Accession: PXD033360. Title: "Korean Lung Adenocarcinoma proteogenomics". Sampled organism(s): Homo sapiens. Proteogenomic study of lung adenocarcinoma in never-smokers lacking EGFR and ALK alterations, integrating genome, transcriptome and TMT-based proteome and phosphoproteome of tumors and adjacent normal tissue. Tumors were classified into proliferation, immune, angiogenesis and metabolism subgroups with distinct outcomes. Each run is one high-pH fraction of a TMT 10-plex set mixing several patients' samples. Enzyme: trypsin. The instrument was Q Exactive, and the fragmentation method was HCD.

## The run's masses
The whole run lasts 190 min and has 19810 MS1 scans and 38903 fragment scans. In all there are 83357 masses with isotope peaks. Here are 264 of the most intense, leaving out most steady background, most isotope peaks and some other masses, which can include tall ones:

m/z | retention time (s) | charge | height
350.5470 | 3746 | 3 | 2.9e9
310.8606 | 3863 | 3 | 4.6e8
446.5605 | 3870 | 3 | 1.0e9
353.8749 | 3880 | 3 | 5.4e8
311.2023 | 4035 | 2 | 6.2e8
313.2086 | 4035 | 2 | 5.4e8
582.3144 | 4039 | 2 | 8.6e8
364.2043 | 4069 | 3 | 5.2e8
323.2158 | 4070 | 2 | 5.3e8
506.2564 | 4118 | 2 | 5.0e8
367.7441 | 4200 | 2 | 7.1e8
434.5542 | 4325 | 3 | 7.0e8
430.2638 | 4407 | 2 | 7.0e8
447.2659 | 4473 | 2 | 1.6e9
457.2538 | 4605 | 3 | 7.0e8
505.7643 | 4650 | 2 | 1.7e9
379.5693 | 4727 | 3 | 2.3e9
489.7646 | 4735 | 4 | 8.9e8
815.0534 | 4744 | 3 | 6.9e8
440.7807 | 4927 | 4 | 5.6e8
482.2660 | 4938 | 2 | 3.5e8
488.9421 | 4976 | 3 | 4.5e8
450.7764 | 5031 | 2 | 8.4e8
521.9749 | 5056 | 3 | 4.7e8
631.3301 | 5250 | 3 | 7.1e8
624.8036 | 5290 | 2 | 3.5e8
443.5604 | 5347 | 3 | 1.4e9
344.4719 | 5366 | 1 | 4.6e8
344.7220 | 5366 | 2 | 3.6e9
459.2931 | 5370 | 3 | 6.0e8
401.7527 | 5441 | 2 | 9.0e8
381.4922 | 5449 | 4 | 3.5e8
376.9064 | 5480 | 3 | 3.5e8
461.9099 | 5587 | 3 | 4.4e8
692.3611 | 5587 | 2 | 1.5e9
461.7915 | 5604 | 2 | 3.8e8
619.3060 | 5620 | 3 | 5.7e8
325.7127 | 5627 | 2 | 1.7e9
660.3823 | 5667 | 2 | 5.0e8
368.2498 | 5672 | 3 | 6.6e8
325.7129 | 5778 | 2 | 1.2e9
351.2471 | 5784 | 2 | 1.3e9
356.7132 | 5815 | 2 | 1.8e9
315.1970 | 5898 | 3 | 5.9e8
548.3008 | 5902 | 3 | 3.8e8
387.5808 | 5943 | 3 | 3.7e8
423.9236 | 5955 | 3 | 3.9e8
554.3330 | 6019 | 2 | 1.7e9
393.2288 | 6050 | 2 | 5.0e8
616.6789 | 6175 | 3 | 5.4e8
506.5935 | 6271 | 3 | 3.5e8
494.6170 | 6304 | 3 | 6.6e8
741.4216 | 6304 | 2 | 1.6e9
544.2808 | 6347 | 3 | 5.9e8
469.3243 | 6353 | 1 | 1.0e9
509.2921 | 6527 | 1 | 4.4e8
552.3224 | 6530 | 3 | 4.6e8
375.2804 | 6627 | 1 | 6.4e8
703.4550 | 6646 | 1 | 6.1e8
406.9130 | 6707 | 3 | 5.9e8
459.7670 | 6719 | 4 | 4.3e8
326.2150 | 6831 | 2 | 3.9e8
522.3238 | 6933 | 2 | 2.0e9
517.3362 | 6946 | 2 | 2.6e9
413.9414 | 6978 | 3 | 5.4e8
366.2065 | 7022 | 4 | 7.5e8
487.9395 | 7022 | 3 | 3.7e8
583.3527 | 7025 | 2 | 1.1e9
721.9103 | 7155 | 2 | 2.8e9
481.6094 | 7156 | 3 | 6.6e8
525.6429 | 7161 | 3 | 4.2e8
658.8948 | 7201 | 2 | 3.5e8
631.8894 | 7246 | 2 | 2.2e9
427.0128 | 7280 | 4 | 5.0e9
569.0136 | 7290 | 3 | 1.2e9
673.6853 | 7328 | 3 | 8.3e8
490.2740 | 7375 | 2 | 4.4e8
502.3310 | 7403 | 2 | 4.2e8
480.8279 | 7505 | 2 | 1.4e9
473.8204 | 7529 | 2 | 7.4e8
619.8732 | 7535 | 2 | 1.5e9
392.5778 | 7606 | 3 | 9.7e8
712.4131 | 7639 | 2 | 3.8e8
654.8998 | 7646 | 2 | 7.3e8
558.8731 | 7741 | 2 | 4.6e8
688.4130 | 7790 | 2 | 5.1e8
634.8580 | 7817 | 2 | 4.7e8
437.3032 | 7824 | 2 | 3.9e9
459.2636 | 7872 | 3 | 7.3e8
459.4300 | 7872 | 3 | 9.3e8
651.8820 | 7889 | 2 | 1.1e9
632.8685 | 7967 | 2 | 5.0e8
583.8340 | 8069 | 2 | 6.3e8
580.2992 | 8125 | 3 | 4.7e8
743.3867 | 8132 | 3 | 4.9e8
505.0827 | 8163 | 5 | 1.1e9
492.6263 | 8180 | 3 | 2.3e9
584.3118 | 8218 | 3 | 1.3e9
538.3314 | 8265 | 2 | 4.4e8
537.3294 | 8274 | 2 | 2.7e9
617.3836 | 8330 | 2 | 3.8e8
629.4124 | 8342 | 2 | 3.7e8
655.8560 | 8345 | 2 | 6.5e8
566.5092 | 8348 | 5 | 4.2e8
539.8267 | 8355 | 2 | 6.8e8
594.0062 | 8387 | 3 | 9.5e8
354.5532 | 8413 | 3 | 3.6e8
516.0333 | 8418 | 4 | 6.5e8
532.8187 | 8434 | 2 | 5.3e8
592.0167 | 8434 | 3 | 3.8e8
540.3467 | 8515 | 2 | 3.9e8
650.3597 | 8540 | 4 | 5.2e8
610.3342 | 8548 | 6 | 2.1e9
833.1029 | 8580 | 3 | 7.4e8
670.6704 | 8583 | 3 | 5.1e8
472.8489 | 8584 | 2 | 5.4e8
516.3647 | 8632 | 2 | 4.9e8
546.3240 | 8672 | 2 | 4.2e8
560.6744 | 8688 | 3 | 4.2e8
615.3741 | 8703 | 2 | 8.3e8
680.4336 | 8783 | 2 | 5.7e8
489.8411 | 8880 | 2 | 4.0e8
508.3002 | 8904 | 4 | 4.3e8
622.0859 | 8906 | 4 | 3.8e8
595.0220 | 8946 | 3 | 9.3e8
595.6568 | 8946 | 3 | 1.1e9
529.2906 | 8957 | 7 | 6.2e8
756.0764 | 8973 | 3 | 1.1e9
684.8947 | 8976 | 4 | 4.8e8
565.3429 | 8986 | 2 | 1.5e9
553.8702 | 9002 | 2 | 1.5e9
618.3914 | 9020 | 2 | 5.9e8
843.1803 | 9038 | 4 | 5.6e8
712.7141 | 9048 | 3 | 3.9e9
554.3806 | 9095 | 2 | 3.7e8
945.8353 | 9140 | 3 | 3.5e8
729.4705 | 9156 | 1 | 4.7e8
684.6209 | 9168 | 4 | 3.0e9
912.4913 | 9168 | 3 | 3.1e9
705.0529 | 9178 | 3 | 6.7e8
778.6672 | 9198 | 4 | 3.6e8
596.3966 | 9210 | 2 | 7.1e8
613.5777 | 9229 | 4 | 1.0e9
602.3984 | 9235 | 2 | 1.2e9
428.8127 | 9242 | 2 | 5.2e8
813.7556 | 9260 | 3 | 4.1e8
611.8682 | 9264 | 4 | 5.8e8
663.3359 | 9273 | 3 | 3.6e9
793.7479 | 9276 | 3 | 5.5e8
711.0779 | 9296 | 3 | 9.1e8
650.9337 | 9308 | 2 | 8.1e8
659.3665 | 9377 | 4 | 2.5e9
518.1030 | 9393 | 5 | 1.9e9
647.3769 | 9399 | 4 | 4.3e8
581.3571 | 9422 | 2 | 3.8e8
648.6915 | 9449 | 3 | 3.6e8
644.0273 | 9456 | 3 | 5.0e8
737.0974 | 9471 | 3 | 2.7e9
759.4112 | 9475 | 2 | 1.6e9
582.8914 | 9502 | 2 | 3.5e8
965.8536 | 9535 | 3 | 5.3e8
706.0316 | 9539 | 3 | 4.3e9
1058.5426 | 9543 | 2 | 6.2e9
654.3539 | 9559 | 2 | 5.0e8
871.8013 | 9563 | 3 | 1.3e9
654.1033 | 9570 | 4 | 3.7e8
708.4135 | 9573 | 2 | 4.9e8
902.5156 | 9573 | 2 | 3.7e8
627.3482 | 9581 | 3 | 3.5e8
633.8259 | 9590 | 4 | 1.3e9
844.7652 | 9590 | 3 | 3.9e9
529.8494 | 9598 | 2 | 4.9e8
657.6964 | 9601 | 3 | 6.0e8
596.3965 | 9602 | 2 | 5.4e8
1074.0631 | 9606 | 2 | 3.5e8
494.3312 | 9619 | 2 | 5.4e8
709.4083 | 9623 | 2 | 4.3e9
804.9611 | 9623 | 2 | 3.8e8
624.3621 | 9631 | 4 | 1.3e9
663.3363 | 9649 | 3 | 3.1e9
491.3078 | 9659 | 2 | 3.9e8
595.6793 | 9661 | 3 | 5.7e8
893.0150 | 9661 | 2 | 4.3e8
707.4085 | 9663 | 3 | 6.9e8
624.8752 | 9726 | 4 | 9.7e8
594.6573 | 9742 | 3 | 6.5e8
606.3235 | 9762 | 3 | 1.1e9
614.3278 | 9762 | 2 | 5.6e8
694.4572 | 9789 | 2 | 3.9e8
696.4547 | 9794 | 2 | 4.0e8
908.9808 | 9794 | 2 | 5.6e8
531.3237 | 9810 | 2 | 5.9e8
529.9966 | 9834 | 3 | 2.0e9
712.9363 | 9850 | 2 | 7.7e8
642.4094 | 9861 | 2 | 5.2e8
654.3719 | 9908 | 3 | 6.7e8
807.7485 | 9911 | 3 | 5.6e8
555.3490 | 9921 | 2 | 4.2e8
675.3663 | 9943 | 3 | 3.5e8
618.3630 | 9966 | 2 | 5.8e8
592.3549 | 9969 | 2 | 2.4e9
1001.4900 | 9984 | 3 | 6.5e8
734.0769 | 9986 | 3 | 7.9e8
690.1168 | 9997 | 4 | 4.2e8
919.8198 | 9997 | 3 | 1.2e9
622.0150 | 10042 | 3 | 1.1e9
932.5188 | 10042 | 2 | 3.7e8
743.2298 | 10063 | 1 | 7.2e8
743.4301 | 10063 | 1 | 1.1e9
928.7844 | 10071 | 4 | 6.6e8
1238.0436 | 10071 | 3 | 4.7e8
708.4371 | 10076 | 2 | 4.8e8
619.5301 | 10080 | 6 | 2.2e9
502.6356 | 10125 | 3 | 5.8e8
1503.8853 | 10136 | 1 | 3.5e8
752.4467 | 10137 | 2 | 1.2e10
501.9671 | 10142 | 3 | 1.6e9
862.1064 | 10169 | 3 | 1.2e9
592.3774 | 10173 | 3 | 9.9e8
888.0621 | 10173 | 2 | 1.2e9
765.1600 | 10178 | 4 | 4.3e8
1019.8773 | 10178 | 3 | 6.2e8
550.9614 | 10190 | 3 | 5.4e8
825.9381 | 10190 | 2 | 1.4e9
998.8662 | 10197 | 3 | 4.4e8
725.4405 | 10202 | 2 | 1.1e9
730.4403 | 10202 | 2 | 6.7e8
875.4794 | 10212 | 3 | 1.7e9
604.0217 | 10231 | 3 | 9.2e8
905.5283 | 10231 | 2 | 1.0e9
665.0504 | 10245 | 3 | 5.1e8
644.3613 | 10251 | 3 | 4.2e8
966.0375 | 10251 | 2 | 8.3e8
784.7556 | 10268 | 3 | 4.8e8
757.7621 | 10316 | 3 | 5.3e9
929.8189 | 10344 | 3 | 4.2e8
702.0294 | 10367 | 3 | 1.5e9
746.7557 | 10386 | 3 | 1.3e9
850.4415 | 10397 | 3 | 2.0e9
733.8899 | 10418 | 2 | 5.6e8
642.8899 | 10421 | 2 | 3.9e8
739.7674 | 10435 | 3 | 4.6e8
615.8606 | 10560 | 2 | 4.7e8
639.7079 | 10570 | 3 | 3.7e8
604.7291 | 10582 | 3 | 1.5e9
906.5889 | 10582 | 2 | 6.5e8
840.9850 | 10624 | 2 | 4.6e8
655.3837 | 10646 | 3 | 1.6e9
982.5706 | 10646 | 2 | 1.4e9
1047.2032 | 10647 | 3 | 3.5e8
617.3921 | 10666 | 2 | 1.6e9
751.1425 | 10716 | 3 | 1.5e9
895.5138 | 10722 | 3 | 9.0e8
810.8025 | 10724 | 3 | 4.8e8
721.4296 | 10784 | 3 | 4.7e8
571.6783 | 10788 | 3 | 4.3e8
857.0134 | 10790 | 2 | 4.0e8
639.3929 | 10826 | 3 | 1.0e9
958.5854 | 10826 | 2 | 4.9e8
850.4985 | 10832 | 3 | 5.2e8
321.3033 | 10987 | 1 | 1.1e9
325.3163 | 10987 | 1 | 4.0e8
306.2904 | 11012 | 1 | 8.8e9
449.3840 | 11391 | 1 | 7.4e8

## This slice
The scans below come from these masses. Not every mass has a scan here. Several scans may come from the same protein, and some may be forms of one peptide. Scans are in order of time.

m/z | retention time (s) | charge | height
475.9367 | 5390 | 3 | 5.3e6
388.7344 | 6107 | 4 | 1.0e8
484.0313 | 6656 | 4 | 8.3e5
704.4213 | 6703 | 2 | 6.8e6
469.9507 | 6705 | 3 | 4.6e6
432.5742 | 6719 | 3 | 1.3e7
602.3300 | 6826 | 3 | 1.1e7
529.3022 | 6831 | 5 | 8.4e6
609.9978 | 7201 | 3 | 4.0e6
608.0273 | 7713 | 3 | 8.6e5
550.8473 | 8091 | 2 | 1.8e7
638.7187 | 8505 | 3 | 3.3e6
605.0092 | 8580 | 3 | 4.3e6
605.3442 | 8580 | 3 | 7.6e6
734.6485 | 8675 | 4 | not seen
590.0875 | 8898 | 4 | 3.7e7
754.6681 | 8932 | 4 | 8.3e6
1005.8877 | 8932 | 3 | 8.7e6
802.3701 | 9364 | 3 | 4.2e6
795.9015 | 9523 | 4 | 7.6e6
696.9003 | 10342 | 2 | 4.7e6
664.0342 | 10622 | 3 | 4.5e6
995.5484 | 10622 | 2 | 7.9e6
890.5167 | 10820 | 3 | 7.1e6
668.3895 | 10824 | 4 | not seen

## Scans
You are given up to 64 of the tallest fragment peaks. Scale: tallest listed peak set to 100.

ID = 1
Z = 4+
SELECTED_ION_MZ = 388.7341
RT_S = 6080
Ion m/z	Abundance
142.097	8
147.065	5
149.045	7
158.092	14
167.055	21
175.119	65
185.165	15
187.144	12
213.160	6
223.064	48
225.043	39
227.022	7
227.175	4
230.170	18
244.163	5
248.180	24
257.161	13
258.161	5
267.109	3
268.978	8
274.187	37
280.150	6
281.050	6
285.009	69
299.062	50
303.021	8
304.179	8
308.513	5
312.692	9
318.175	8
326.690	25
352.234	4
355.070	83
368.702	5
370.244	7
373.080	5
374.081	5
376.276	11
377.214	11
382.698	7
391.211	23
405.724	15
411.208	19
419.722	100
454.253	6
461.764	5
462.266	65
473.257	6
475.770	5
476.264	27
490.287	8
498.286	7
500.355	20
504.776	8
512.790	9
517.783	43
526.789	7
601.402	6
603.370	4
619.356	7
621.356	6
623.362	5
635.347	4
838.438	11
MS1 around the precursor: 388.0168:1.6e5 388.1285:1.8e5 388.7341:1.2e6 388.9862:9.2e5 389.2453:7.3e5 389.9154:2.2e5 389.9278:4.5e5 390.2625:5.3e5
Sequences that fit: {"(tmt)-REHEGITILVR": "very strong, 99%"}
Protein: Ral GTPase-activating protein subunit alpha-2 (RALGAPA2, Q2PPJ7)
Fragment matches:
419.722  b5^2
175.119  y1
517.783  b7-H2O^2
274.187  y2
476.264  b6^2
326.690  b3^2
391.211  b4^2
500.355  y4
411.208  b5-NH3^2
230.170  tag ion
185.165  internal LV-CO
158.092  y1-NH3
257.161  y2-NH3
838.438  b5
318.175  b3-NH3^2
382.698  b4-NH3^2
526.789  b7^2
370.244  y3-NH3
498.286  b2-NH3
213.160  internal LV
280.150  b5^3
601.402  y5
258.161  b2^2
635.347  b3-NH3
227.175  internal IL
267.109  internal EH

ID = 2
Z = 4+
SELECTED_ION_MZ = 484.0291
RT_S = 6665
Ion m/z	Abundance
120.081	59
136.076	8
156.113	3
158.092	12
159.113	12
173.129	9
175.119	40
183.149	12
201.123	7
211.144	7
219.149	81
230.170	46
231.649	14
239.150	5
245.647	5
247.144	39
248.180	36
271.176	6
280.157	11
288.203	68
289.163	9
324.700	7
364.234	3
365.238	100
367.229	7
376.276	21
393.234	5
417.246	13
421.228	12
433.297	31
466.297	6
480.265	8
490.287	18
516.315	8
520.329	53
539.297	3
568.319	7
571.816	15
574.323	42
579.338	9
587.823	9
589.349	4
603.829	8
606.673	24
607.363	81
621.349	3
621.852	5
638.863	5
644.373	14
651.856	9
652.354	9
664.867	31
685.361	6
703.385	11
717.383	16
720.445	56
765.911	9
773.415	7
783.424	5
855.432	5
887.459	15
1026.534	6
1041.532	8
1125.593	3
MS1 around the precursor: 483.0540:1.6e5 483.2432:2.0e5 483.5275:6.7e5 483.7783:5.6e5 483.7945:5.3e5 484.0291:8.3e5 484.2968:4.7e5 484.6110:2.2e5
Sequences that fit: {"(tmt)-LPYSVVRNEQVEIR selected as M+2": "very strong, 99%"}
Protein: Complement C3 (C3, P01024)
Fragment matches:
288.203  y2
230.170  tag ion
175.119  y1
664.867  y11^2
571.816  y9^2
887.459  y7
644.373  y5
417.246  y3
158.092  y1-NH3
136.076  imm. Y
516.315  y4
773.415  y6
271.176  y2-NH3
1026.534  y8-NH3
621.852  y10^2 M+1
621.349  y10^2
1125.593  y9-NH3

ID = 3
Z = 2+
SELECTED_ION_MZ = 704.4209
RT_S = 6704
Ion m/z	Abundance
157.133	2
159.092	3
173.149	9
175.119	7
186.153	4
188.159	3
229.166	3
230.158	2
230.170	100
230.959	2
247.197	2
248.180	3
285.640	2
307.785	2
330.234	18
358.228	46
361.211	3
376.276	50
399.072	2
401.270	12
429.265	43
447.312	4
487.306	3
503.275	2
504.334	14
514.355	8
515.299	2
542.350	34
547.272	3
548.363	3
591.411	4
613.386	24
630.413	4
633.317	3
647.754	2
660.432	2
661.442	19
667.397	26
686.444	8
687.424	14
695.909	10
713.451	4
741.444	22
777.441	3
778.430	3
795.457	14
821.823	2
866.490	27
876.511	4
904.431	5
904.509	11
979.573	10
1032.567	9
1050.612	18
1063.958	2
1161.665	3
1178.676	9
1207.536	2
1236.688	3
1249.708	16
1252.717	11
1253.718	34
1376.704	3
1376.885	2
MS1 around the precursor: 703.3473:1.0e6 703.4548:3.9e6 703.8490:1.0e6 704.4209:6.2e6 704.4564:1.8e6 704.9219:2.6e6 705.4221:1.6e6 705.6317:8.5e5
Sequences that fit: {"(tmt)-QALAQYQK(tmt)": "very strong, 99%"}
Protein: Complement C3 (C3, P01024)
Fragment matches:
230.170  tag ion
376.276  y1
358.228  b1
429.265  b2
542.350  b3
866.490  y5
667.397  y3
613.386  b4
741.444  b5
330.234  a1
1050.612  y7
795.457  y4
504.334  y2
401.270  a2
904.509  b6
979.573  y6
695.909  precursor-NH3^2
1032.567  b7
514.355  a3
876.511  a6
713.451  a5
778.430  y4-NH3
487.306  y2-NH3
777.441  y4-H2O

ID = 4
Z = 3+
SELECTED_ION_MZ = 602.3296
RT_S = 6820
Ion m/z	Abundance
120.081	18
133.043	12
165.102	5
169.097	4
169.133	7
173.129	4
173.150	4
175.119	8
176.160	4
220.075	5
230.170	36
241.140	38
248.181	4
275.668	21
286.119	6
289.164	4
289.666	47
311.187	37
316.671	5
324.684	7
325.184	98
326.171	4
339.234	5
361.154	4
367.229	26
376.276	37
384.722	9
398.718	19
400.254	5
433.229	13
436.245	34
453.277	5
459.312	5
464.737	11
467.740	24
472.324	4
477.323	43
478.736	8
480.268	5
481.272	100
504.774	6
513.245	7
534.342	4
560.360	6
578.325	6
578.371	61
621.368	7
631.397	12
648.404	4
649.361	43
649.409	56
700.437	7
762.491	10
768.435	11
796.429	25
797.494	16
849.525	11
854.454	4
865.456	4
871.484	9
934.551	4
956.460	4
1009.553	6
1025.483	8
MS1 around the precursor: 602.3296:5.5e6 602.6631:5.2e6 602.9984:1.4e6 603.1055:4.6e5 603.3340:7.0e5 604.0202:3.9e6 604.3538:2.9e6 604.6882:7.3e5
Sequences that fit: {"(tmt)-HNPAFC(cam)SLATTK(tmt)": "very strong, 99%"}
Protein: Complement C3 (C3, P01024)
Fragment matches:
481.272  b2
325.184  b4^2
578.371  y3
649.409  y4
289.666  b3^2
477.323  y2
649.361  b4
241.140  b2^2
376.276  y1
230.170  tag ion
367.229  b1
796.429  b5
398.718  b5^2
120.081  imm. F
133.043  imm. C(cam)
631.397  y4-H2O
768.435  a5
849.525  y6
762.491  y5
1025.483  b7-H2O
478.736  b6^2
513.245  b7-H2O^2
621.368  a4
1009.553  y7
560.360  y3-H2O
578.325  b3
453.277  a2
339.234  a1
316.671  b4-NH3^2
459.312  y2-H2O
169.097  internal PA
361.154  internal C(cam)SL
956.460  b6

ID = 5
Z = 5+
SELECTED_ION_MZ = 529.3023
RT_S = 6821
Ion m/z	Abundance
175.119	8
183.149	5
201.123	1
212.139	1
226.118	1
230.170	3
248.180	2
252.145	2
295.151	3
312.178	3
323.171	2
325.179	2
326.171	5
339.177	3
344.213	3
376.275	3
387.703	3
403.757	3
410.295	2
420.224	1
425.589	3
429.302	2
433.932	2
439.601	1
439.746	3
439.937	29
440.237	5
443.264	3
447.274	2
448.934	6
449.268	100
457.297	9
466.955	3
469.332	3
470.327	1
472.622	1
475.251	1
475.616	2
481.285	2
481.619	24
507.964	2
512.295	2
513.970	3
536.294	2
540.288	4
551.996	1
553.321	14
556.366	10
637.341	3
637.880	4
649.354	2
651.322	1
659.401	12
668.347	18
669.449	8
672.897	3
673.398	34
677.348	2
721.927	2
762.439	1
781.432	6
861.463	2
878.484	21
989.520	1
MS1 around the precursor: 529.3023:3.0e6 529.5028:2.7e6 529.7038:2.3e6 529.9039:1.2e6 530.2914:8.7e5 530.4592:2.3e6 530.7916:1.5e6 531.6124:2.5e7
Sequences that fit: {"(tmt)-NLVLHSARPGAPPPQPLDLQHR": "very strong, 99%"}
Protein: Basement membrane-specific heparan sulfate proteoglycan core protein (HSPG2, P98160)
Fragment matches:
449.268  b11^3
673.398  b11^2
481.619  b12^3
878.484  y7
668.347  y5
553.321  y4
556.366  b3
457.297  b2
669.449  b4
175.119  y1
781.432  y6
326.171  internal PLD
440.237  y3
637.880  b10^2
403.757  b5^2
513.970  b13^3
425.589  b10^3
230.170  tag ion
295.151  y2-NH3
344.213  b1
312.178  y2
439.746  y7^2
721.927  b12^2
323.171  internal PPQ
649.354  y11^2
447.274  b6^2
536.294  y4-NH3
429.302  a2
861.463  y7-NH3
420.224  internal PPPQ
226.118  internal PQ
989.520  y8-NH3
651.322  y5-NH3

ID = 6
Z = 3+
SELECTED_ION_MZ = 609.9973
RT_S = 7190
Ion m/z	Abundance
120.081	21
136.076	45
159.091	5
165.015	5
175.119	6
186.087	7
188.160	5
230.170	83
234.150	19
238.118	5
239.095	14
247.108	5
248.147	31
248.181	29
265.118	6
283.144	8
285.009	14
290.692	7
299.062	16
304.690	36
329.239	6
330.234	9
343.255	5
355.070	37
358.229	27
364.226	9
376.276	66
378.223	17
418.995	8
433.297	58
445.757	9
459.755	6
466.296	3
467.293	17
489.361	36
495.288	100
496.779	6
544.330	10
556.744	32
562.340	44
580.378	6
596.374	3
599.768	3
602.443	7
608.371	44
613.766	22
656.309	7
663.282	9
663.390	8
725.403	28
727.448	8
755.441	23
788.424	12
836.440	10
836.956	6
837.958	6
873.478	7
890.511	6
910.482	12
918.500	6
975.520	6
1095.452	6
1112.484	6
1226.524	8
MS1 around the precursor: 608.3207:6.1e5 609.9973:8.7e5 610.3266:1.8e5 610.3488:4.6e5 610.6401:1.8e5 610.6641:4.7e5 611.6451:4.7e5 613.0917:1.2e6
Sequences that fit: {"(tmt)-QHLFYGQYEGK(tmt)": "very strong, 99%"}
Protein: Importin-9 (IPO9, Q96P70)
Fragment matches:
495.288  b2
230.170  tag ion
376.276  y1
433.297  y2
136.076  imm. Y
562.340  y3
608.371  b3
304.690  b3^2
248.147  b2^2
725.403  y4
358.229  b1
755.441  b4
120.081  imm. F
378.223  b4^2
467.293  a2
910.482  y6
544.330  y3-H2O
836.440  y5-NH3
330.234  a1
727.448  a4
186.087  internal GQ
580.378  a3
890.511  a5
918.500  b5
975.520  b6
459.755  b5^2

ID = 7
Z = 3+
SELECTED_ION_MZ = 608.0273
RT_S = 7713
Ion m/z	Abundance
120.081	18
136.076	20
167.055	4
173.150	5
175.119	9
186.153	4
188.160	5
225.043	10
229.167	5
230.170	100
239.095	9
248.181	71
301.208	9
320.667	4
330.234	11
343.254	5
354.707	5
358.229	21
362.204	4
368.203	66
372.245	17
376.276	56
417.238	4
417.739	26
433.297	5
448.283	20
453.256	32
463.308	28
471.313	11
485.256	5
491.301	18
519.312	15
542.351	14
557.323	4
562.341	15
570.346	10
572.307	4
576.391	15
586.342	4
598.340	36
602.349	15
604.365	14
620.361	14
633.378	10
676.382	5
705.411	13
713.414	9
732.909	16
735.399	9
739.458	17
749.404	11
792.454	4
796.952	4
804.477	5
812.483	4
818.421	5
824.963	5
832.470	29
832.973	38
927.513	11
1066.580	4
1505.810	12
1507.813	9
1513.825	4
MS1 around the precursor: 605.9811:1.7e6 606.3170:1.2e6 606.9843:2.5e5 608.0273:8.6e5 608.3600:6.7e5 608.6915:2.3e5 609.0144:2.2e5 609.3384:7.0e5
Sequences that fit: {"(tmt)-QLANGVDRYISK(tmt)": "very strong, 99%"}
Protein: Complement C3 (C3, P01024)
Fragment matches:
230.170  tag ion
376.276  y1
463.308  y2
358.229  b1
136.076  imm. Y
448.283  y5^2
739.458  y4
602.349  precursor-NH3^3
576.391  y3
542.351  b3
330.234  a1
471.313  b2
927.513  b7
713.414  b5
676.382  y10^2
812.483  b6
1066.580  b8-NH3

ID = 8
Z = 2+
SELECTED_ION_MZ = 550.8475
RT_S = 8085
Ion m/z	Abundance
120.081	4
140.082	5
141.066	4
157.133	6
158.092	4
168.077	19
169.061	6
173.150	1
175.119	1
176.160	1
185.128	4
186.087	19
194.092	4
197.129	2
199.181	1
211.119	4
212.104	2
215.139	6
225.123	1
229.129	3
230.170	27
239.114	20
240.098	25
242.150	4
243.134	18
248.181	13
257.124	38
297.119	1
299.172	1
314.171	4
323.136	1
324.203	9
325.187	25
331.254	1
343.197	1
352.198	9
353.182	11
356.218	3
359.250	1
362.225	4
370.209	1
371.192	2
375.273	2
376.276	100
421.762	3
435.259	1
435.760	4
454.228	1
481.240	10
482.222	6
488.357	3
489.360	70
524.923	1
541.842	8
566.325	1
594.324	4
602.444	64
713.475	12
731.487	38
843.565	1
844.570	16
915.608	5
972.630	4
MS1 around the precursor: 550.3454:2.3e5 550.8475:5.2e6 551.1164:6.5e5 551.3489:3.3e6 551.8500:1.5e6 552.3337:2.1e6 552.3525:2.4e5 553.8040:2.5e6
Sequences that fit: {"QGALELIK(tmt)": "very strong, 99%"}
Protein: Complement C3 (C3, P01024)
Fragment matches:
376.276  y1
489.360  y2
602.444  y3
731.487  y4
257.124  b3
230.170  tag ion
240.098  b3-NH3
239.114  b3-H2O
186.087  b2
168.077  b2-H2O
243.134  internal LE
844.570  y5
713.475  y4-H2O
353.182  b4-NH3
481.240  b5-H2O
352.198  b4-H2O
541.842  precursor-H2O^2
215.139  internal LE-CO
169.061  b2-NH3
157.133  internal AL-CO
482.222  b5-NH3
915.608  y6
314.171  internal ALE
185.128  internal AL
158.092  a2
242.150  internal GAL
972.630  y7
594.324  b6-H2O
356.218  internal LEL
229.129  a3
371.192  internal GALE
359.250  y1-NH3
370.209  b4
225.123  internal LE-H2O

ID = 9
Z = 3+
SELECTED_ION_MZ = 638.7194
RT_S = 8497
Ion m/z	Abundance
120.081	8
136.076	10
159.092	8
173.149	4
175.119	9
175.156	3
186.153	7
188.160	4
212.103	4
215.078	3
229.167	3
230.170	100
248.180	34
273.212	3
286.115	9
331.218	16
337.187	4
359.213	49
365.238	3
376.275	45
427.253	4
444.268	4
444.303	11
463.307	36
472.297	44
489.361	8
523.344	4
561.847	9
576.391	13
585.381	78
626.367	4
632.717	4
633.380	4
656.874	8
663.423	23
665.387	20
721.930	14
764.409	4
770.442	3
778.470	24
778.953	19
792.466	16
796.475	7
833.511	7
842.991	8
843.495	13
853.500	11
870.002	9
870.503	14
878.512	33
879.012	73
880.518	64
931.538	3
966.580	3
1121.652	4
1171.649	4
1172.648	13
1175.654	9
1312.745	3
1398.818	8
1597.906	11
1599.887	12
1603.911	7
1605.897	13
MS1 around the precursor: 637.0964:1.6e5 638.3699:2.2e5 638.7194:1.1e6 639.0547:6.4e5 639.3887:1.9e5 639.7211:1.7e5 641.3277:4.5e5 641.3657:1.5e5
Sequences that fit: {"(tmt)-ELLPNGLRESISK(tmt)": "very strong, 99%"}
Protein: Importin-9 (IPO9, Q96P70)
Fragment matches:
230.170  tag ion
585.381  b3
359.213  b1
376.275  y1
472.297  b2
463.307  y2
778.470  y12^2
663.423  y4
665.387  y10^2
331.218  a1
792.466  y5
721.930  y11^2
576.391  y3
444.303  a2
853.500  b6
561.847  b8^2
656.874  y10-NH3^2
796.475  b5
212.103  internal PN
632.717  precursor-H2O^3
626.367  b9^2
966.580  b7
1312.745  y10-NH3
931.538  y6-NH3

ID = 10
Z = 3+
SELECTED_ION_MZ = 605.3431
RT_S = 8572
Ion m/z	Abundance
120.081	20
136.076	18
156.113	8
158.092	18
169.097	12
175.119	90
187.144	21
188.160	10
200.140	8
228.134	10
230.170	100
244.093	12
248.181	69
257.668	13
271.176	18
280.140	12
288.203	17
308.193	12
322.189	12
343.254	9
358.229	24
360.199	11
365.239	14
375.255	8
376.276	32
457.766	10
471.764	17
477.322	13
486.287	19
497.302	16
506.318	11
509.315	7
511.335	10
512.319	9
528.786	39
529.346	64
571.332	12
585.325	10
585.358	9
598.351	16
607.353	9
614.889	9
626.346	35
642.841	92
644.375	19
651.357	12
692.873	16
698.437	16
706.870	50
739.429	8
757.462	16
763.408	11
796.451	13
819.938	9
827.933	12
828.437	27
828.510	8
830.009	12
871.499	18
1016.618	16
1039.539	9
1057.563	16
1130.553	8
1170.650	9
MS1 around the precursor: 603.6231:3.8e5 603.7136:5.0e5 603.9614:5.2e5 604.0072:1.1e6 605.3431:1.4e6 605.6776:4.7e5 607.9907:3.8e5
Sequences that fit: {"(tmt)-AGRELGENLDQILR selected as M+1": "very strong, 99%"}
Protein: Importin-9 (IPO9, Q96P70)
Fragment matches:
230.170  tag ion
642.841  b10^2
175.119  y1
529.346  y4
706.870  b11^2
528.786  b8^2
626.346  b4-NH3
358.229  b2
644.375  y5
158.092  y1-NH3
871.499  y7
271.176  y2-NH3
471.764  b7^2
288.203  y2
497.302  b3-NH3
1057.563  y9
757.462  y6
257.668  b3^2
796.451  b6-NH3
322.189  b4^2
244.093  internal EN
763.408  b12^2
511.335  y4-H2O
585.325  b9^2
228.134  internal NL
1170.650  y10
1039.539  b8-NH3
512.319  y4-NH3
739.429  b5-NH3
200.140  internal NL-CO

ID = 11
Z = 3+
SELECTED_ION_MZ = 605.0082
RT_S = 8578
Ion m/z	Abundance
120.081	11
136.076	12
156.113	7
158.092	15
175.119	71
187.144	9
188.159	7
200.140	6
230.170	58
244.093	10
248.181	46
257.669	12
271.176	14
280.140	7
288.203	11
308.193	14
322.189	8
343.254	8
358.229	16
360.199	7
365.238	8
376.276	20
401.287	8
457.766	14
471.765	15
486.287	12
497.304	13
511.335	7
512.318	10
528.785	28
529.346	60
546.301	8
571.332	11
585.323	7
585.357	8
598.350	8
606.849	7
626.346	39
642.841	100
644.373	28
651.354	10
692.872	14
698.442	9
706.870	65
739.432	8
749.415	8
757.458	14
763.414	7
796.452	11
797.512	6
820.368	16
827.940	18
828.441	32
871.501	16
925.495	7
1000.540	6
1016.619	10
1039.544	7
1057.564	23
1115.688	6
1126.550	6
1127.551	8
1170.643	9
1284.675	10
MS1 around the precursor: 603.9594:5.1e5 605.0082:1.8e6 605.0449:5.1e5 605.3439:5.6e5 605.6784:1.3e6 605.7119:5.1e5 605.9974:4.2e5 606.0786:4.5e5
Sequences that fit: {"(tmt)-AGRELGENLDQILR": "very strong, 99%"}
Protein: Importin-9 (IPO9, Q96P70)
Fragment matches:
642.841  b10^2
175.119  y1
706.870  b11^2
529.346  y4
230.170  tag ion
626.346  b4-NH3
644.373  y5
528.785  b8^2
1057.564  y9
871.501  y7
358.229  b2
471.765  b7^2
158.092  y1-NH3
757.458  y6
271.176  y2-NH3
497.304  b3-NH3
257.669  b3^2
796.452  b6-NH3
288.203  y2
244.093  internal EN
1284.675  b10
512.318  y4-NH3
1170.643  y10
739.432  b5-NH3
322.189  b4^2
401.287  y3
1039.544  b8-NH3
925.495  b7-NH3
763.414  b12^2
511.335  y4-H2O
585.323  b9^2
1000.540  y8

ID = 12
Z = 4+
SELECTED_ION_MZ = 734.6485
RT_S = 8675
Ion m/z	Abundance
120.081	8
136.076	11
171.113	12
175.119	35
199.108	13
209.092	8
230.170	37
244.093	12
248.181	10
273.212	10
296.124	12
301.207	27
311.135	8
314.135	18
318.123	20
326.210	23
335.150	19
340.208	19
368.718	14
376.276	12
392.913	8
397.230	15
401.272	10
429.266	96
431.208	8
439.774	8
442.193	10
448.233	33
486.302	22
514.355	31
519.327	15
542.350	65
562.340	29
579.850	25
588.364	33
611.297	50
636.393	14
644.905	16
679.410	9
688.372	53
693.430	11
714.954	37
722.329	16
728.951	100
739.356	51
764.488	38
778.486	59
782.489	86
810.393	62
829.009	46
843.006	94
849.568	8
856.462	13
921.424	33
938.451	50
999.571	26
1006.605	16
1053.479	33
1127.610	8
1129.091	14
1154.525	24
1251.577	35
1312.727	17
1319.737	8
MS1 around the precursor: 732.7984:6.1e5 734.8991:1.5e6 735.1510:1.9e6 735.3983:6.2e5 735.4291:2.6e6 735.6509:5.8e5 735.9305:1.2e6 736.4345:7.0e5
Sequences that fit: {"(tmt)-AQIHGGILRLPAVEPTDQAQYLC(cam)R": "very strong, 99%"}
Protein: Basement membrane-specific heparan sulfate proteoglycan core protein (HSPG2, P98160)
Fragment matches:
728.951  b12^2
429.266  b2
843.006  b14^2
542.350  b3
810.393  y6
778.486  b13^2
739.356  y5
938.451  y7
611.297  y4
230.170  tag ion
175.119  y1
1251.577  y10
448.233  y3
1053.479  y8
921.424  y7-NH3
588.364  b9^2
514.355  a3
562.340  b14^3
301.207  b1
999.571  b17^2
579.850  b9-NH3^2
1154.525  y9
486.302  b12^3
318.123  y2-NH3
335.150  y2
340.208  b4^2
314.135  internal PTD
722.329  y5-NH3
644.905  b10^2
519.327  b13^3
397.230  b6^2
1129.091  y20^2
368.718  b5^2
636.393  b10-NH3^2
199.108  internal PT
171.113  internal GI
296.124  internal PTD-H2O
244.093  internal DQ
693.430  b11^2
136.076  imm. Y
442.193  internal PTDQ
401.272  a2
273.212  a1
679.410  b4
431.208  y3-NH3

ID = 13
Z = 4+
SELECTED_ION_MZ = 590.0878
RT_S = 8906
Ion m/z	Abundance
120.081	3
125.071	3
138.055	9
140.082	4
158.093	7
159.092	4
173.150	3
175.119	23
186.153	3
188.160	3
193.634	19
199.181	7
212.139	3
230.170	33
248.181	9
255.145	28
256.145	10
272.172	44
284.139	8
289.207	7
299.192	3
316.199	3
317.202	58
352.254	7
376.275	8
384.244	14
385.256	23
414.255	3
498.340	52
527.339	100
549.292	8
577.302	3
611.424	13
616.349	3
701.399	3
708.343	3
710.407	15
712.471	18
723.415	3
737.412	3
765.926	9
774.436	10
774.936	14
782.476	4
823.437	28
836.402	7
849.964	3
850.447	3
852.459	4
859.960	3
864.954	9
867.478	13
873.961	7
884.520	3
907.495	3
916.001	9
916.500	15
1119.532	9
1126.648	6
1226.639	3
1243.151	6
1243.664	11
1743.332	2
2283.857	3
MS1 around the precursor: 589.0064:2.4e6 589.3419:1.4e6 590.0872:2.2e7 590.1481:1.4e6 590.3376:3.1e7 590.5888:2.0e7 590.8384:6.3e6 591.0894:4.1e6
Sequences that fit: {"(tmt)-SPLPWQHRLEGDTLIIPR": "very strong, 99%"}
Protein: Basement membrane-specific heparan sulfate proteoglycan core protein (HSPG2, P98160)
Fragment matches:
527.339  b3
317.202  b1
498.340  y4
272.172  y2
230.170  tag ion
255.145  y2-NH3
823.437  b12^2
175.119  y1
385.256  y3
712.471  y6
710.407  y12^2
916.500  y15^2 M+1
774.936  y13^2 M+1
867.478  y14^2
611.424  y5
774.436  y13^2
256.145  internal PW-CO
916.001  y15^2
765.926  b11^2
864.954  b13-H2O^2
549.292  b12^3
284.139  internal PW
158.093  y1-NH3
289.207  a1
873.961  b13^2
1126.648  y10
159.092  imm. W
616.349  b8^2
414.255  b2
907.495  y15-NH3^2
701.399  y12-H2O^2
737.412  b10^2
884.520  y8

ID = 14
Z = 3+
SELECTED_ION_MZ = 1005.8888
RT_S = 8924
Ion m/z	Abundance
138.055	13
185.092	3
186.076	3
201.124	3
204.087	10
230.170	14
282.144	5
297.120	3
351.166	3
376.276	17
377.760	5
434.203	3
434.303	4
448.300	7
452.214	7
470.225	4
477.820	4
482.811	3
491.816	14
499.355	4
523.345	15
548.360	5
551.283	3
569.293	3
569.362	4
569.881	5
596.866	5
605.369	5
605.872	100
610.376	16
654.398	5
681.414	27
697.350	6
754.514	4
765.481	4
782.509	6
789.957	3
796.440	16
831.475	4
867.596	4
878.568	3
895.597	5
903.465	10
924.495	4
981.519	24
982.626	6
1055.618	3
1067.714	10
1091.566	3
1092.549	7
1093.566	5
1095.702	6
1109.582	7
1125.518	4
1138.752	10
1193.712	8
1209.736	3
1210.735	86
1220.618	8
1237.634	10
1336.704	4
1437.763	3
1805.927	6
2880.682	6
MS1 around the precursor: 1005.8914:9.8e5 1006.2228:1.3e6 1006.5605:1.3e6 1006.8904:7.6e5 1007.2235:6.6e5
Sequences that fit: {"(tmt)-LRSPVISIDPPSSTVQQGQDASFK(tmt)": "very strong, 99%"}
Protein: Basement membrane-specific heparan sulfate proteoglycan core protein (HSPG2, P98160)
Fragment matches:
605.872  b9^2
1210.735  b9
681.414  y4
981.519  y7
376.276  y1
796.440  y5
610.376  y3
523.345  y2
491.816  b7^2
230.170  tag ion
903.465  y15^2
1067.714  a8
1237.634  y9
1193.712  b9-NH3
1220.618  y9-NH3
1092.549  y8-NH3
1109.582  y8
448.300  b6^2
982.626  b7
782.509  b5
1095.702  b8
1805.927  y15
654.398  b10^2
895.597  b6
548.360  b8^2
282.144  internal PPS
596.866  b9-H2O^2
831.475  b14-H2O^2
765.481  b5-NH3
867.596  a6
499.355  b2
1336.704  y10
470.225  internal PPSST
569.362  b3-NH3
924.495  y6
754.514  a5
569.293  internal PPSSTV
482.811  b7-H2O^2
1091.566  y8-H2O
185.092  internal SP
878.568  b6-NH3
789.957  b13^2
1437.763  y11
201.124  internal IS

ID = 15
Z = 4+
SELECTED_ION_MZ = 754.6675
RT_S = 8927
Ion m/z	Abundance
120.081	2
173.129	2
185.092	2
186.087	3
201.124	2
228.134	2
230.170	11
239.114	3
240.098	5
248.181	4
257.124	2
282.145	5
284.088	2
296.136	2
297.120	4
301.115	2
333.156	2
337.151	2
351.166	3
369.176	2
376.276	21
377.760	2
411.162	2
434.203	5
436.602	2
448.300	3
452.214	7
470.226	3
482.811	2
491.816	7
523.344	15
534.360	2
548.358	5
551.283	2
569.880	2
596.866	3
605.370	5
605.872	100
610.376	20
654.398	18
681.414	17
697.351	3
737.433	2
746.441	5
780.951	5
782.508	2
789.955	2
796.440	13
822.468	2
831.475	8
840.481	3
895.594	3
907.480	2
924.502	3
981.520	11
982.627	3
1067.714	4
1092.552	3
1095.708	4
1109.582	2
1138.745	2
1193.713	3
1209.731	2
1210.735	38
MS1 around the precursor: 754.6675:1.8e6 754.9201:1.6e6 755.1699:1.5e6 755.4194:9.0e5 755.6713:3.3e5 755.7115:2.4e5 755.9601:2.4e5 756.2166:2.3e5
The same neutral mass as scan 14, at another charge and at about the same time. Recurring here: scan 14's y1, y2, y3, y4, y5, y6, y7 and y8.
Sequences that fit: {"(tmt)-LRSPVISIDPPSSTVQQGQDASFK(tmt)": "very strong, 99%"}
Protein: Basement membrane-specific heparan sulfate proteoglycan core protein (HSPG2, P98160)
Fragment matches:
605.872  b9^2
1210.735  b9
376.276  y1
610.376  y3
654.398  b10^2
681.414  y4
523.344  y2
796.440  y5
981.520  y7
230.170  tag ion
831.475  b14-H2O^2
491.816  b7^2
780.951  b13-H2O^2
282.145  internal PPS
548.358  b8^2
746.441  b12^2
1067.714  a8
1095.708  b8
895.594  b6
448.300  b6^2
596.866  b9-H2O^2
982.627  b7
840.481  b14^2
186.087  internal QG
470.226  internal PPSST
924.502  y6
1092.552  y8-NH3
1193.713  b9-NH3
173.129  internal IS-CO
369.176  internal PPSS
789.955  b13^2
1109.582  y8
782.508  b5
185.092  internal SP
257.124  internal QQ
120.081  imm. F
737.433  b12-H2O^2
907.480  y6-NH3
228.134  internal VQ
482.811  b7-H2O^2
301.115  internal GQD
201.124  internal IS

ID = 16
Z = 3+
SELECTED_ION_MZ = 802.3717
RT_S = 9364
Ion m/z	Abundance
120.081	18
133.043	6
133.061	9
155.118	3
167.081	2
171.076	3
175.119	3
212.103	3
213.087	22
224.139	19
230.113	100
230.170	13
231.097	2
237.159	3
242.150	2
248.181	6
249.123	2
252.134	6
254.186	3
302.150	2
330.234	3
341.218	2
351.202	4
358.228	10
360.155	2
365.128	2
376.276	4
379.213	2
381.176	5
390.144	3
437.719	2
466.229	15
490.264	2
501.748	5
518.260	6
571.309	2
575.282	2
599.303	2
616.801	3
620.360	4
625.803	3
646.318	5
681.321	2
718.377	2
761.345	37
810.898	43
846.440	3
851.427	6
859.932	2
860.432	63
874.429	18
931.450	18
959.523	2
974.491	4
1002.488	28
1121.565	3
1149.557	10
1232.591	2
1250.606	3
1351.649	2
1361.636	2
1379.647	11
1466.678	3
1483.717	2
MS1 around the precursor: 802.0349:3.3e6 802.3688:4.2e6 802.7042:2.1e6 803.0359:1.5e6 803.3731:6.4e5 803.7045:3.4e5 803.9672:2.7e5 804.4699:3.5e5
Sequences that fit: {"(tmt)-QC(cam)QDLGAFTESM(ox)VVFGC(cam)PN": "strong, 90%"}
Protein: Complement C3 (C3, P01024)
Fragment matches:
230.113  y2
761.345  b4
1002.488  b7
213.087  y2-NH3
874.429  b5
120.081  imm. F
931.450  b6
230.170  tag ion
1379.647  b10
1149.557  b8
358.228  b1
133.061  y1
518.260  b2
133.043  imm. C(cam)
646.318  b3
974.491  a7
1250.606  b9
330.234  a1
212.103  y2-H2O
1466.678  b11
846.440  a5
1121.565  a8
390.144  y3
1351.649  a10
365.128  internal FGC(cam)
242.150  internal LGA
1361.636  b10-H2O
1232.591  b9-H2O
231.097  internal TE
249.123  internal FT
490.264  a2

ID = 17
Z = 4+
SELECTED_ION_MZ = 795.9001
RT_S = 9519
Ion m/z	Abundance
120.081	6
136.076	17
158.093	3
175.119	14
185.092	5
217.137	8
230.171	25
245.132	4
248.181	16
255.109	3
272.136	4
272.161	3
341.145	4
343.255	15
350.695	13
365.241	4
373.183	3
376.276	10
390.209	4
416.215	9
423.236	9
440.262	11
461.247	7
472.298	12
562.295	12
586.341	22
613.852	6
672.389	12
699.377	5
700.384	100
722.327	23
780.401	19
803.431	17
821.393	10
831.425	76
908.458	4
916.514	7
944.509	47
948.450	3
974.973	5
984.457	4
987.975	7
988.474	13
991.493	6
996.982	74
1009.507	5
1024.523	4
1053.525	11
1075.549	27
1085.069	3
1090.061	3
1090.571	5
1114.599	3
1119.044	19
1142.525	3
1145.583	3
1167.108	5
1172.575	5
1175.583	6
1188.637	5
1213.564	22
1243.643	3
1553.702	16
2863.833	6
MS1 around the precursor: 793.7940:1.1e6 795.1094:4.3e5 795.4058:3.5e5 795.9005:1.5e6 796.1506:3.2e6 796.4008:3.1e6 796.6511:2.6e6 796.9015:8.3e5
Sequences that fit: {"(tmt)-LENNMLMLPSVRPQDAGTYVC(cam)TATNR": "very strong, 99%"}
Protein: Basement membrane-specific heparan sulfate proteoglycan core protein (HSPG2, P98160)
Fragment matches:
700.384  b4
831.425  b5
996.982  y18^2
944.509  b6
1075.549  b7
230.171  tag ion
722.327  y6
1213.564  y11
586.341  b3
1119.044  y20^2
136.076  imm. Y
803.431  a5
1553.702  y14
343.255  b1
175.119  y1
988.474  y18-NH3^2
562.295  y5
672.389  a4
472.298  b2
1053.525  y19^2
440.262  internal PSVR
821.393  y7
217.137  internal ML-CO
987.975  y18-H2O^2
916.514  a6
461.247  y4
1175.583  y21^2
185.092  internal PS
1188.637  b8
1090.571  b18-H2O^2 M+1
390.209  y3
341.145  internal PQD
984.457  y8
245.132  internal ML
272.136  y2-NH3
1142.525  y10
373.183  y3-NH3
948.450  y17^2
1090.061  b18-H2O^2
158.093  y1-NH3

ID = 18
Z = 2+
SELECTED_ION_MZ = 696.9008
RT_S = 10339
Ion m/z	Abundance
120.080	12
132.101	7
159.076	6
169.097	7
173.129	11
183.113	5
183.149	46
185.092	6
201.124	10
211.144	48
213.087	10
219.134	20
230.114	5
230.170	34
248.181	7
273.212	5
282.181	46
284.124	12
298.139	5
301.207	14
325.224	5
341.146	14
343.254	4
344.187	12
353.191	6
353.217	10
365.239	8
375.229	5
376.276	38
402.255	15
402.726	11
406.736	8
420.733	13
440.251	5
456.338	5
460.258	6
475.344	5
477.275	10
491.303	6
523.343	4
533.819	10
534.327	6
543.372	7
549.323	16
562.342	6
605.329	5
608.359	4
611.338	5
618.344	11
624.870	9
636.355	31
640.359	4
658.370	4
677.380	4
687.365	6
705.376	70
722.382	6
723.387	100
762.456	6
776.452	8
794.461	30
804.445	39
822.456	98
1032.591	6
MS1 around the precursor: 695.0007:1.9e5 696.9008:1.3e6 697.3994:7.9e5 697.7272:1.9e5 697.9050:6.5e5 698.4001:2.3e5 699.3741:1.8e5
Sequences that fit: {"(tmt)-ATFSSVPLAASI": "very strong, 99%"}
Protein: Basement membrane-specific heparan sulfate proteoglycan core protein (HSPG2, P98160)
Fragment matches:
723.387  b5
822.456  b6
705.376  b5-H2O
211.144  internal PL
183.149  internal PL-CO
282.181  internal PLA
804.445  b6-H2O
230.170  tag ion
636.355  b4
794.461  a6
219.134  y2
549.323  b3
402.255  b2
301.207  b1
120.080  imm. F
618.344  b4-H2O
353.217  internal PLAA
201.124  y2-H2O
132.101  y1
159.076  internal AS
1032.591  b8
273.212  a1
440.251  internal PLAAS
230.114  internal AAS
608.359  a4

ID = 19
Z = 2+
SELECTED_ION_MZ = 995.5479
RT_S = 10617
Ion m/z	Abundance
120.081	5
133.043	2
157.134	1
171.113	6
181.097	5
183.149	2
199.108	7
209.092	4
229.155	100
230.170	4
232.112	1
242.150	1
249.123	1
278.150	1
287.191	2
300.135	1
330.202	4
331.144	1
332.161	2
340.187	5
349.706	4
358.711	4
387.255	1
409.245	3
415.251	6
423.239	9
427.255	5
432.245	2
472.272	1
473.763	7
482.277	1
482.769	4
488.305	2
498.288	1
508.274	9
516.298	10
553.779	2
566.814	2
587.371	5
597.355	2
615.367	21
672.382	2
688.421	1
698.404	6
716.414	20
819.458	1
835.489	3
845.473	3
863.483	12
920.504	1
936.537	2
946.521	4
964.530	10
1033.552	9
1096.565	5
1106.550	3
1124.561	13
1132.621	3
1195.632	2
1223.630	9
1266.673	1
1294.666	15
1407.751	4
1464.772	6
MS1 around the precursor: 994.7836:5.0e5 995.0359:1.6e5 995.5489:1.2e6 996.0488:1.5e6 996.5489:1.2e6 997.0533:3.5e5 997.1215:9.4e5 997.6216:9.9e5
Sequences that fit: {"(tmt)-GQTVTFTC(cam)VAIGVPTPI": "very strong, 99%"}
Protein: Basement membrane-specific heparan sulfate proteoglycan core protein (HSPG2, P98160)
Fragment matches:
229.155  y2
615.367  b4
716.414  b5
1294.666  b10
1124.561  b8
863.483  b6
964.530  b7
516.298  b3
1223.630  b9
199.108  internal PT
171.113  internal VA
698.404  b5-H2O
1464.772  b12
415.251  b2
120.081  imm. F
427.255  y4
1096.565  a8
181.097  internal PT-H2O
587.371  a4
1407.751  b11
946.521  b7-H2O
230.170  tag ion
330.202  y3
845.473  b6-H2O
409.245  y4-H2O
835.489  a6
1106.550  b8-H2O
133.043  imm. C(cam)
1195.632  a9
488.305  a3
287.191  b1
936.537  a7
597.355  b4-H2O
331.144  internal C(cam)VA
387.255  a2
498.288  b3-H2O
688.421  a5
242.150  internal AIG
1266.673  a10
249.123  internal TF

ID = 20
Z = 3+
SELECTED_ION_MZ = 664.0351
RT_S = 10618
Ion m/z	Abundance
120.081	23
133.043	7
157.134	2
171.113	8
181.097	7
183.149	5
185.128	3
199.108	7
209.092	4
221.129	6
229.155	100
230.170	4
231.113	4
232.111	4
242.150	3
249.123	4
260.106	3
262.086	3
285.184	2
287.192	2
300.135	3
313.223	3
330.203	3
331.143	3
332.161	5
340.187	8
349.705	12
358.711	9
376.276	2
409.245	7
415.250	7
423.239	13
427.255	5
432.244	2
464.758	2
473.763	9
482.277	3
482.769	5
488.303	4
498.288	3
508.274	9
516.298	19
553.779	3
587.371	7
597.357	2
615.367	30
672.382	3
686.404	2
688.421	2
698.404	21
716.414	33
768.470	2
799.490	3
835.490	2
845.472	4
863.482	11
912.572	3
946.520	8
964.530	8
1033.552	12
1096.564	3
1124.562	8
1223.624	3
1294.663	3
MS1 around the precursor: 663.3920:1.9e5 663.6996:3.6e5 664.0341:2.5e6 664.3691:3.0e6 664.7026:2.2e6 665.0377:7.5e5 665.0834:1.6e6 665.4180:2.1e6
The same neutral mass as scan 19, at another charge and at about the same time. Shared peaks include that scan's b6, b7, b8, b9, b10, y2, y3 and y4.
Sequences that fit: {"(tmt)-GQTVTFTC(cam)VAIGVPTPI": "very strong, 99%"}
Protein: Basement membrane-specific heparan sulfate proteoglycan core protein (HSPG2, P98160)
Fragment matches:
229.155  y2
716.414  b5
615.367  b4
120.081  imm. F
698.404  b5-H2O
516.298  b3
863.482  b6
946.520  b7-H2O
1124.562  b8
171.113  internal VA
964.530  b7
199.108  internal PT
409.245  y4-H2O
133.043  imm. C(cam)
415.250  b2
587.371  a4
181.097  internal PT-H2O
221.129  internal TF-CO
427.255  y4
488.303  a3
232.111  internal C(cam)V-CO
249.123  internal TF
230.170  tag ion
845.472  b6-H2O
231.113  internal TF-H2O
1294.663  b10
498.288  b3-H2O
260.106  internal C(cam)V
330.203  y3
1096.564  a8
185.128  internal AI
331.143  internal C(cam)VA
242.150  internal AIG
1223.624  b9
262.086  internal TC(cam)
835.490  a6
688.421  a5
157.134  internal AI-CO
597.357  b4-H2O
287.192  b1

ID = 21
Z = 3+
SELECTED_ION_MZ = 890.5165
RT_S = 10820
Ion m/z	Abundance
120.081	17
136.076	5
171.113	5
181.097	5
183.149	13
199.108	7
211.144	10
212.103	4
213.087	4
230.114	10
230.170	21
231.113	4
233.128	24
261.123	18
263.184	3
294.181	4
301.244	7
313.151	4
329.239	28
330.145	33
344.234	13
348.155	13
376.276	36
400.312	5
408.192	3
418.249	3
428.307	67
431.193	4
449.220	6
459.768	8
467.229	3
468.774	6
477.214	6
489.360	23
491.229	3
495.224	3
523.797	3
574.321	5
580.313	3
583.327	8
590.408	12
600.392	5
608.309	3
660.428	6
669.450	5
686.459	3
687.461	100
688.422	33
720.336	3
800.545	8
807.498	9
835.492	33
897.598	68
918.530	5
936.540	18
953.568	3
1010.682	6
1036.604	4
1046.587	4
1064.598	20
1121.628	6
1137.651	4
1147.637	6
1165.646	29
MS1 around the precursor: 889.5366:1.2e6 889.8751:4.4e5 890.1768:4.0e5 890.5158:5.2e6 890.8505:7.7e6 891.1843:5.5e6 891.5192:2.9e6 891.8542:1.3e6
Sequences that fit: {"(tmt)-VVPYFTQTPYSFLPLPTIK(tmt)": "very strong, 99%"}
Protein: Basement membrane-specific heparan sulfate proteoglycan core protein (HSPG2, P98160)
Fragment matches:
687.461  y4
897.598  y6
428.307  b2
376.276  y1
330.145  internal PYS-H2O
688.422  b4
835.492  b5
1165.646  b8
329.239  b1
233.128  internal PY-CO
489.360  y2
230.170  tag ion
1064.598  b7
261.123  internal PY
936.540  b6
120.081  imm. F
183.149  internal LP-CO
344.234  y4^2
348.155  internal PYS
590.408  y3
211.144  internal LP
230.114  internal TQ
807.498  a5
800.545  y5
301.244  a1
199.108  internal TP
660.428  a4
1147.637  b8-H2O
1121.628  y17^2
1010.682  y7
918.530  b6-H2O
181.097  internal TP-H2O
400.312  a2
136.076  imm. Y
669.450  y4-H2O
171.113  internal TP-CO
212.103  internal TQ-H2O
1046.587  b7-H2O
1137.651  a8
1036.604  a7
495.224  internal PYSF
408.192  internal PYF
608.309  internal PYSFL

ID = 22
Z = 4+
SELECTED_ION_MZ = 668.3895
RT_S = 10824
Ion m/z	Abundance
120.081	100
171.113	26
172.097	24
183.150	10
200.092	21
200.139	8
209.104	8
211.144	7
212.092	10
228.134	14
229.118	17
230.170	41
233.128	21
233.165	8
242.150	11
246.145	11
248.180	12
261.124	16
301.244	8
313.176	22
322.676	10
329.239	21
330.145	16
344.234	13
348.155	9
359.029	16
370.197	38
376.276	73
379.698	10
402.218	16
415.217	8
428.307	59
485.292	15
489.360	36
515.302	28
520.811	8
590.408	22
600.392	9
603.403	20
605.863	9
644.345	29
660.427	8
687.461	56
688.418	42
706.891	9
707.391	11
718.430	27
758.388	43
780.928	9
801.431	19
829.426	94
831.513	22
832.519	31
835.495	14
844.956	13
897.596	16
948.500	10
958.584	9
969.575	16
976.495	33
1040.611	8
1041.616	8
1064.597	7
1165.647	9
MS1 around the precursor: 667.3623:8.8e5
Sequences that fit: {"(tmt)-VVPYFTQTPYSFLPLPTIK(tmt) selected as M+1": "very strong, 99%"}
Protein: Basement membrane-specific heparan sulfate proteoglycan core protein (HSPG2, P98160)
Fragment matches:
120.081  imm. F
376.276  y1
428.307  b2
687.461  y4
688.418  b4
230.170  tag ion
489.360  y2
590.408  y3
329.239  b1
330.145  internal PYS-H2O
897.596  y6
835.495  b5
344.234  y4^2
1165.647  b8
348.155  internal PYS
660.427  a4
301.244  a1
1064.597  b7

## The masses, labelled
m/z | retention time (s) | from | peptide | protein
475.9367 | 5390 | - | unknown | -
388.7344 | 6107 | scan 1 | (tmt)-REHEGITILVR | RALGAPA2
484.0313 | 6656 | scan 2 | (tmt)-LPYSVVRNEQVEIR selected as M+2 | C3
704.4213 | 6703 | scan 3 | (tmt)-QALAQYQK(tmt) | C3
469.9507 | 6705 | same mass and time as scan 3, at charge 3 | (tmt)-QALAQYQK(tmt) | C3
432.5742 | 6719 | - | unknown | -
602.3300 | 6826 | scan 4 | (tmt)-HNPAFC(cam)SLATTK(tmt) | C3
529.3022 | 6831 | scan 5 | (tmt)-NLVLHSARPGAPPPQPLDLQHR | HSPG2
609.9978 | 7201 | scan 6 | (tmt)-QHLFYGQYEGK(tmt) | IPO9
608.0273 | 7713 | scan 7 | (tmt)-QLANGVDRYISK(tmt) | C3
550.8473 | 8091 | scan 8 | QGALELIK(tmt) | C3
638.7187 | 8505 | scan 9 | (tmt)-ELLPNGLRESISK(tmt) | IPO9
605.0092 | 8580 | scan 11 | (tmt)-AGRELGENLDQILR | IPO9
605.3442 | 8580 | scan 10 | (tmt)-AGRELGENLDQILR selected as M+1 | IPO9
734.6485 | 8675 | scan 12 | (tmt)-AQIHGGILRLPAVEPTDQAQYLC(cam)R | HSPG2
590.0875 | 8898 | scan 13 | (tmt)-SPLPWQHRLEGDTLIIPR | HSPG2
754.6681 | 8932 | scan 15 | (tmt)-LRSPVISIDPPSSTVQQGQDASFK(tmt) | HSPG2
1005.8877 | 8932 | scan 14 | (tmt)-LRSPVISIDPPSSTVQQGQDASFK(tmt) | HSPG2
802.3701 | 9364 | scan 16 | (tmt)-QC(cam)QDLGAFTESM(ox)VVFGC(cam)PN | C3
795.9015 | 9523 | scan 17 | (tmt)-LENNMLMLPSVRPQDAGTYVC(cam)TATNR | HSPG2
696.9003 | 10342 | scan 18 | (tmt)-ATFSSVPLAASI | HSPG2
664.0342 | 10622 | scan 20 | (tmt)-GQTVTFTC(cam)VAIGVPTPI | HSPG2
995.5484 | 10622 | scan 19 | (tmt)-GQTVTFTC(cam)VAIGVPTPI | HSPG2
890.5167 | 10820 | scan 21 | (tmt)-VVPYFTQTPYSFLPLPTIK(tmt) | HSPG2
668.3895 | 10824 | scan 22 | (tmt)-VVPYFTQTPYSFLPLPTIK(tmt) selected as M+1 | HSPG2

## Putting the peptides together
- Scans 2, 3, 4, 7, 8 and 16: 6 peptides of Complement C3 (C3, P01024). These scans cover residues 835-848, 868-879, 1043-1050, 1277-1284, 1420-1431 and 1645-1663 of its 1663 residues.
- Scans 5, 12, 13, 14, 15, 17, 18, 19, 20, 21 and 22: 8 peptides of Basement membrane-specific heparan sulfate proteoglycan core protein (HSPG2, P98160). These scans cover residues 421-437, 1495-1506, 1911-1934, 3019-3042, 3250-3267, 3621-3646, 3662-3680 and 4358-4379 of its 4391 residues.
- Scans 6, 9, 10 and 11: 3 peptides of Importin-9 (IPO9, Q96P70). These scans cover residues 111-123, 774-787 and 847-857 of its 1041 residues.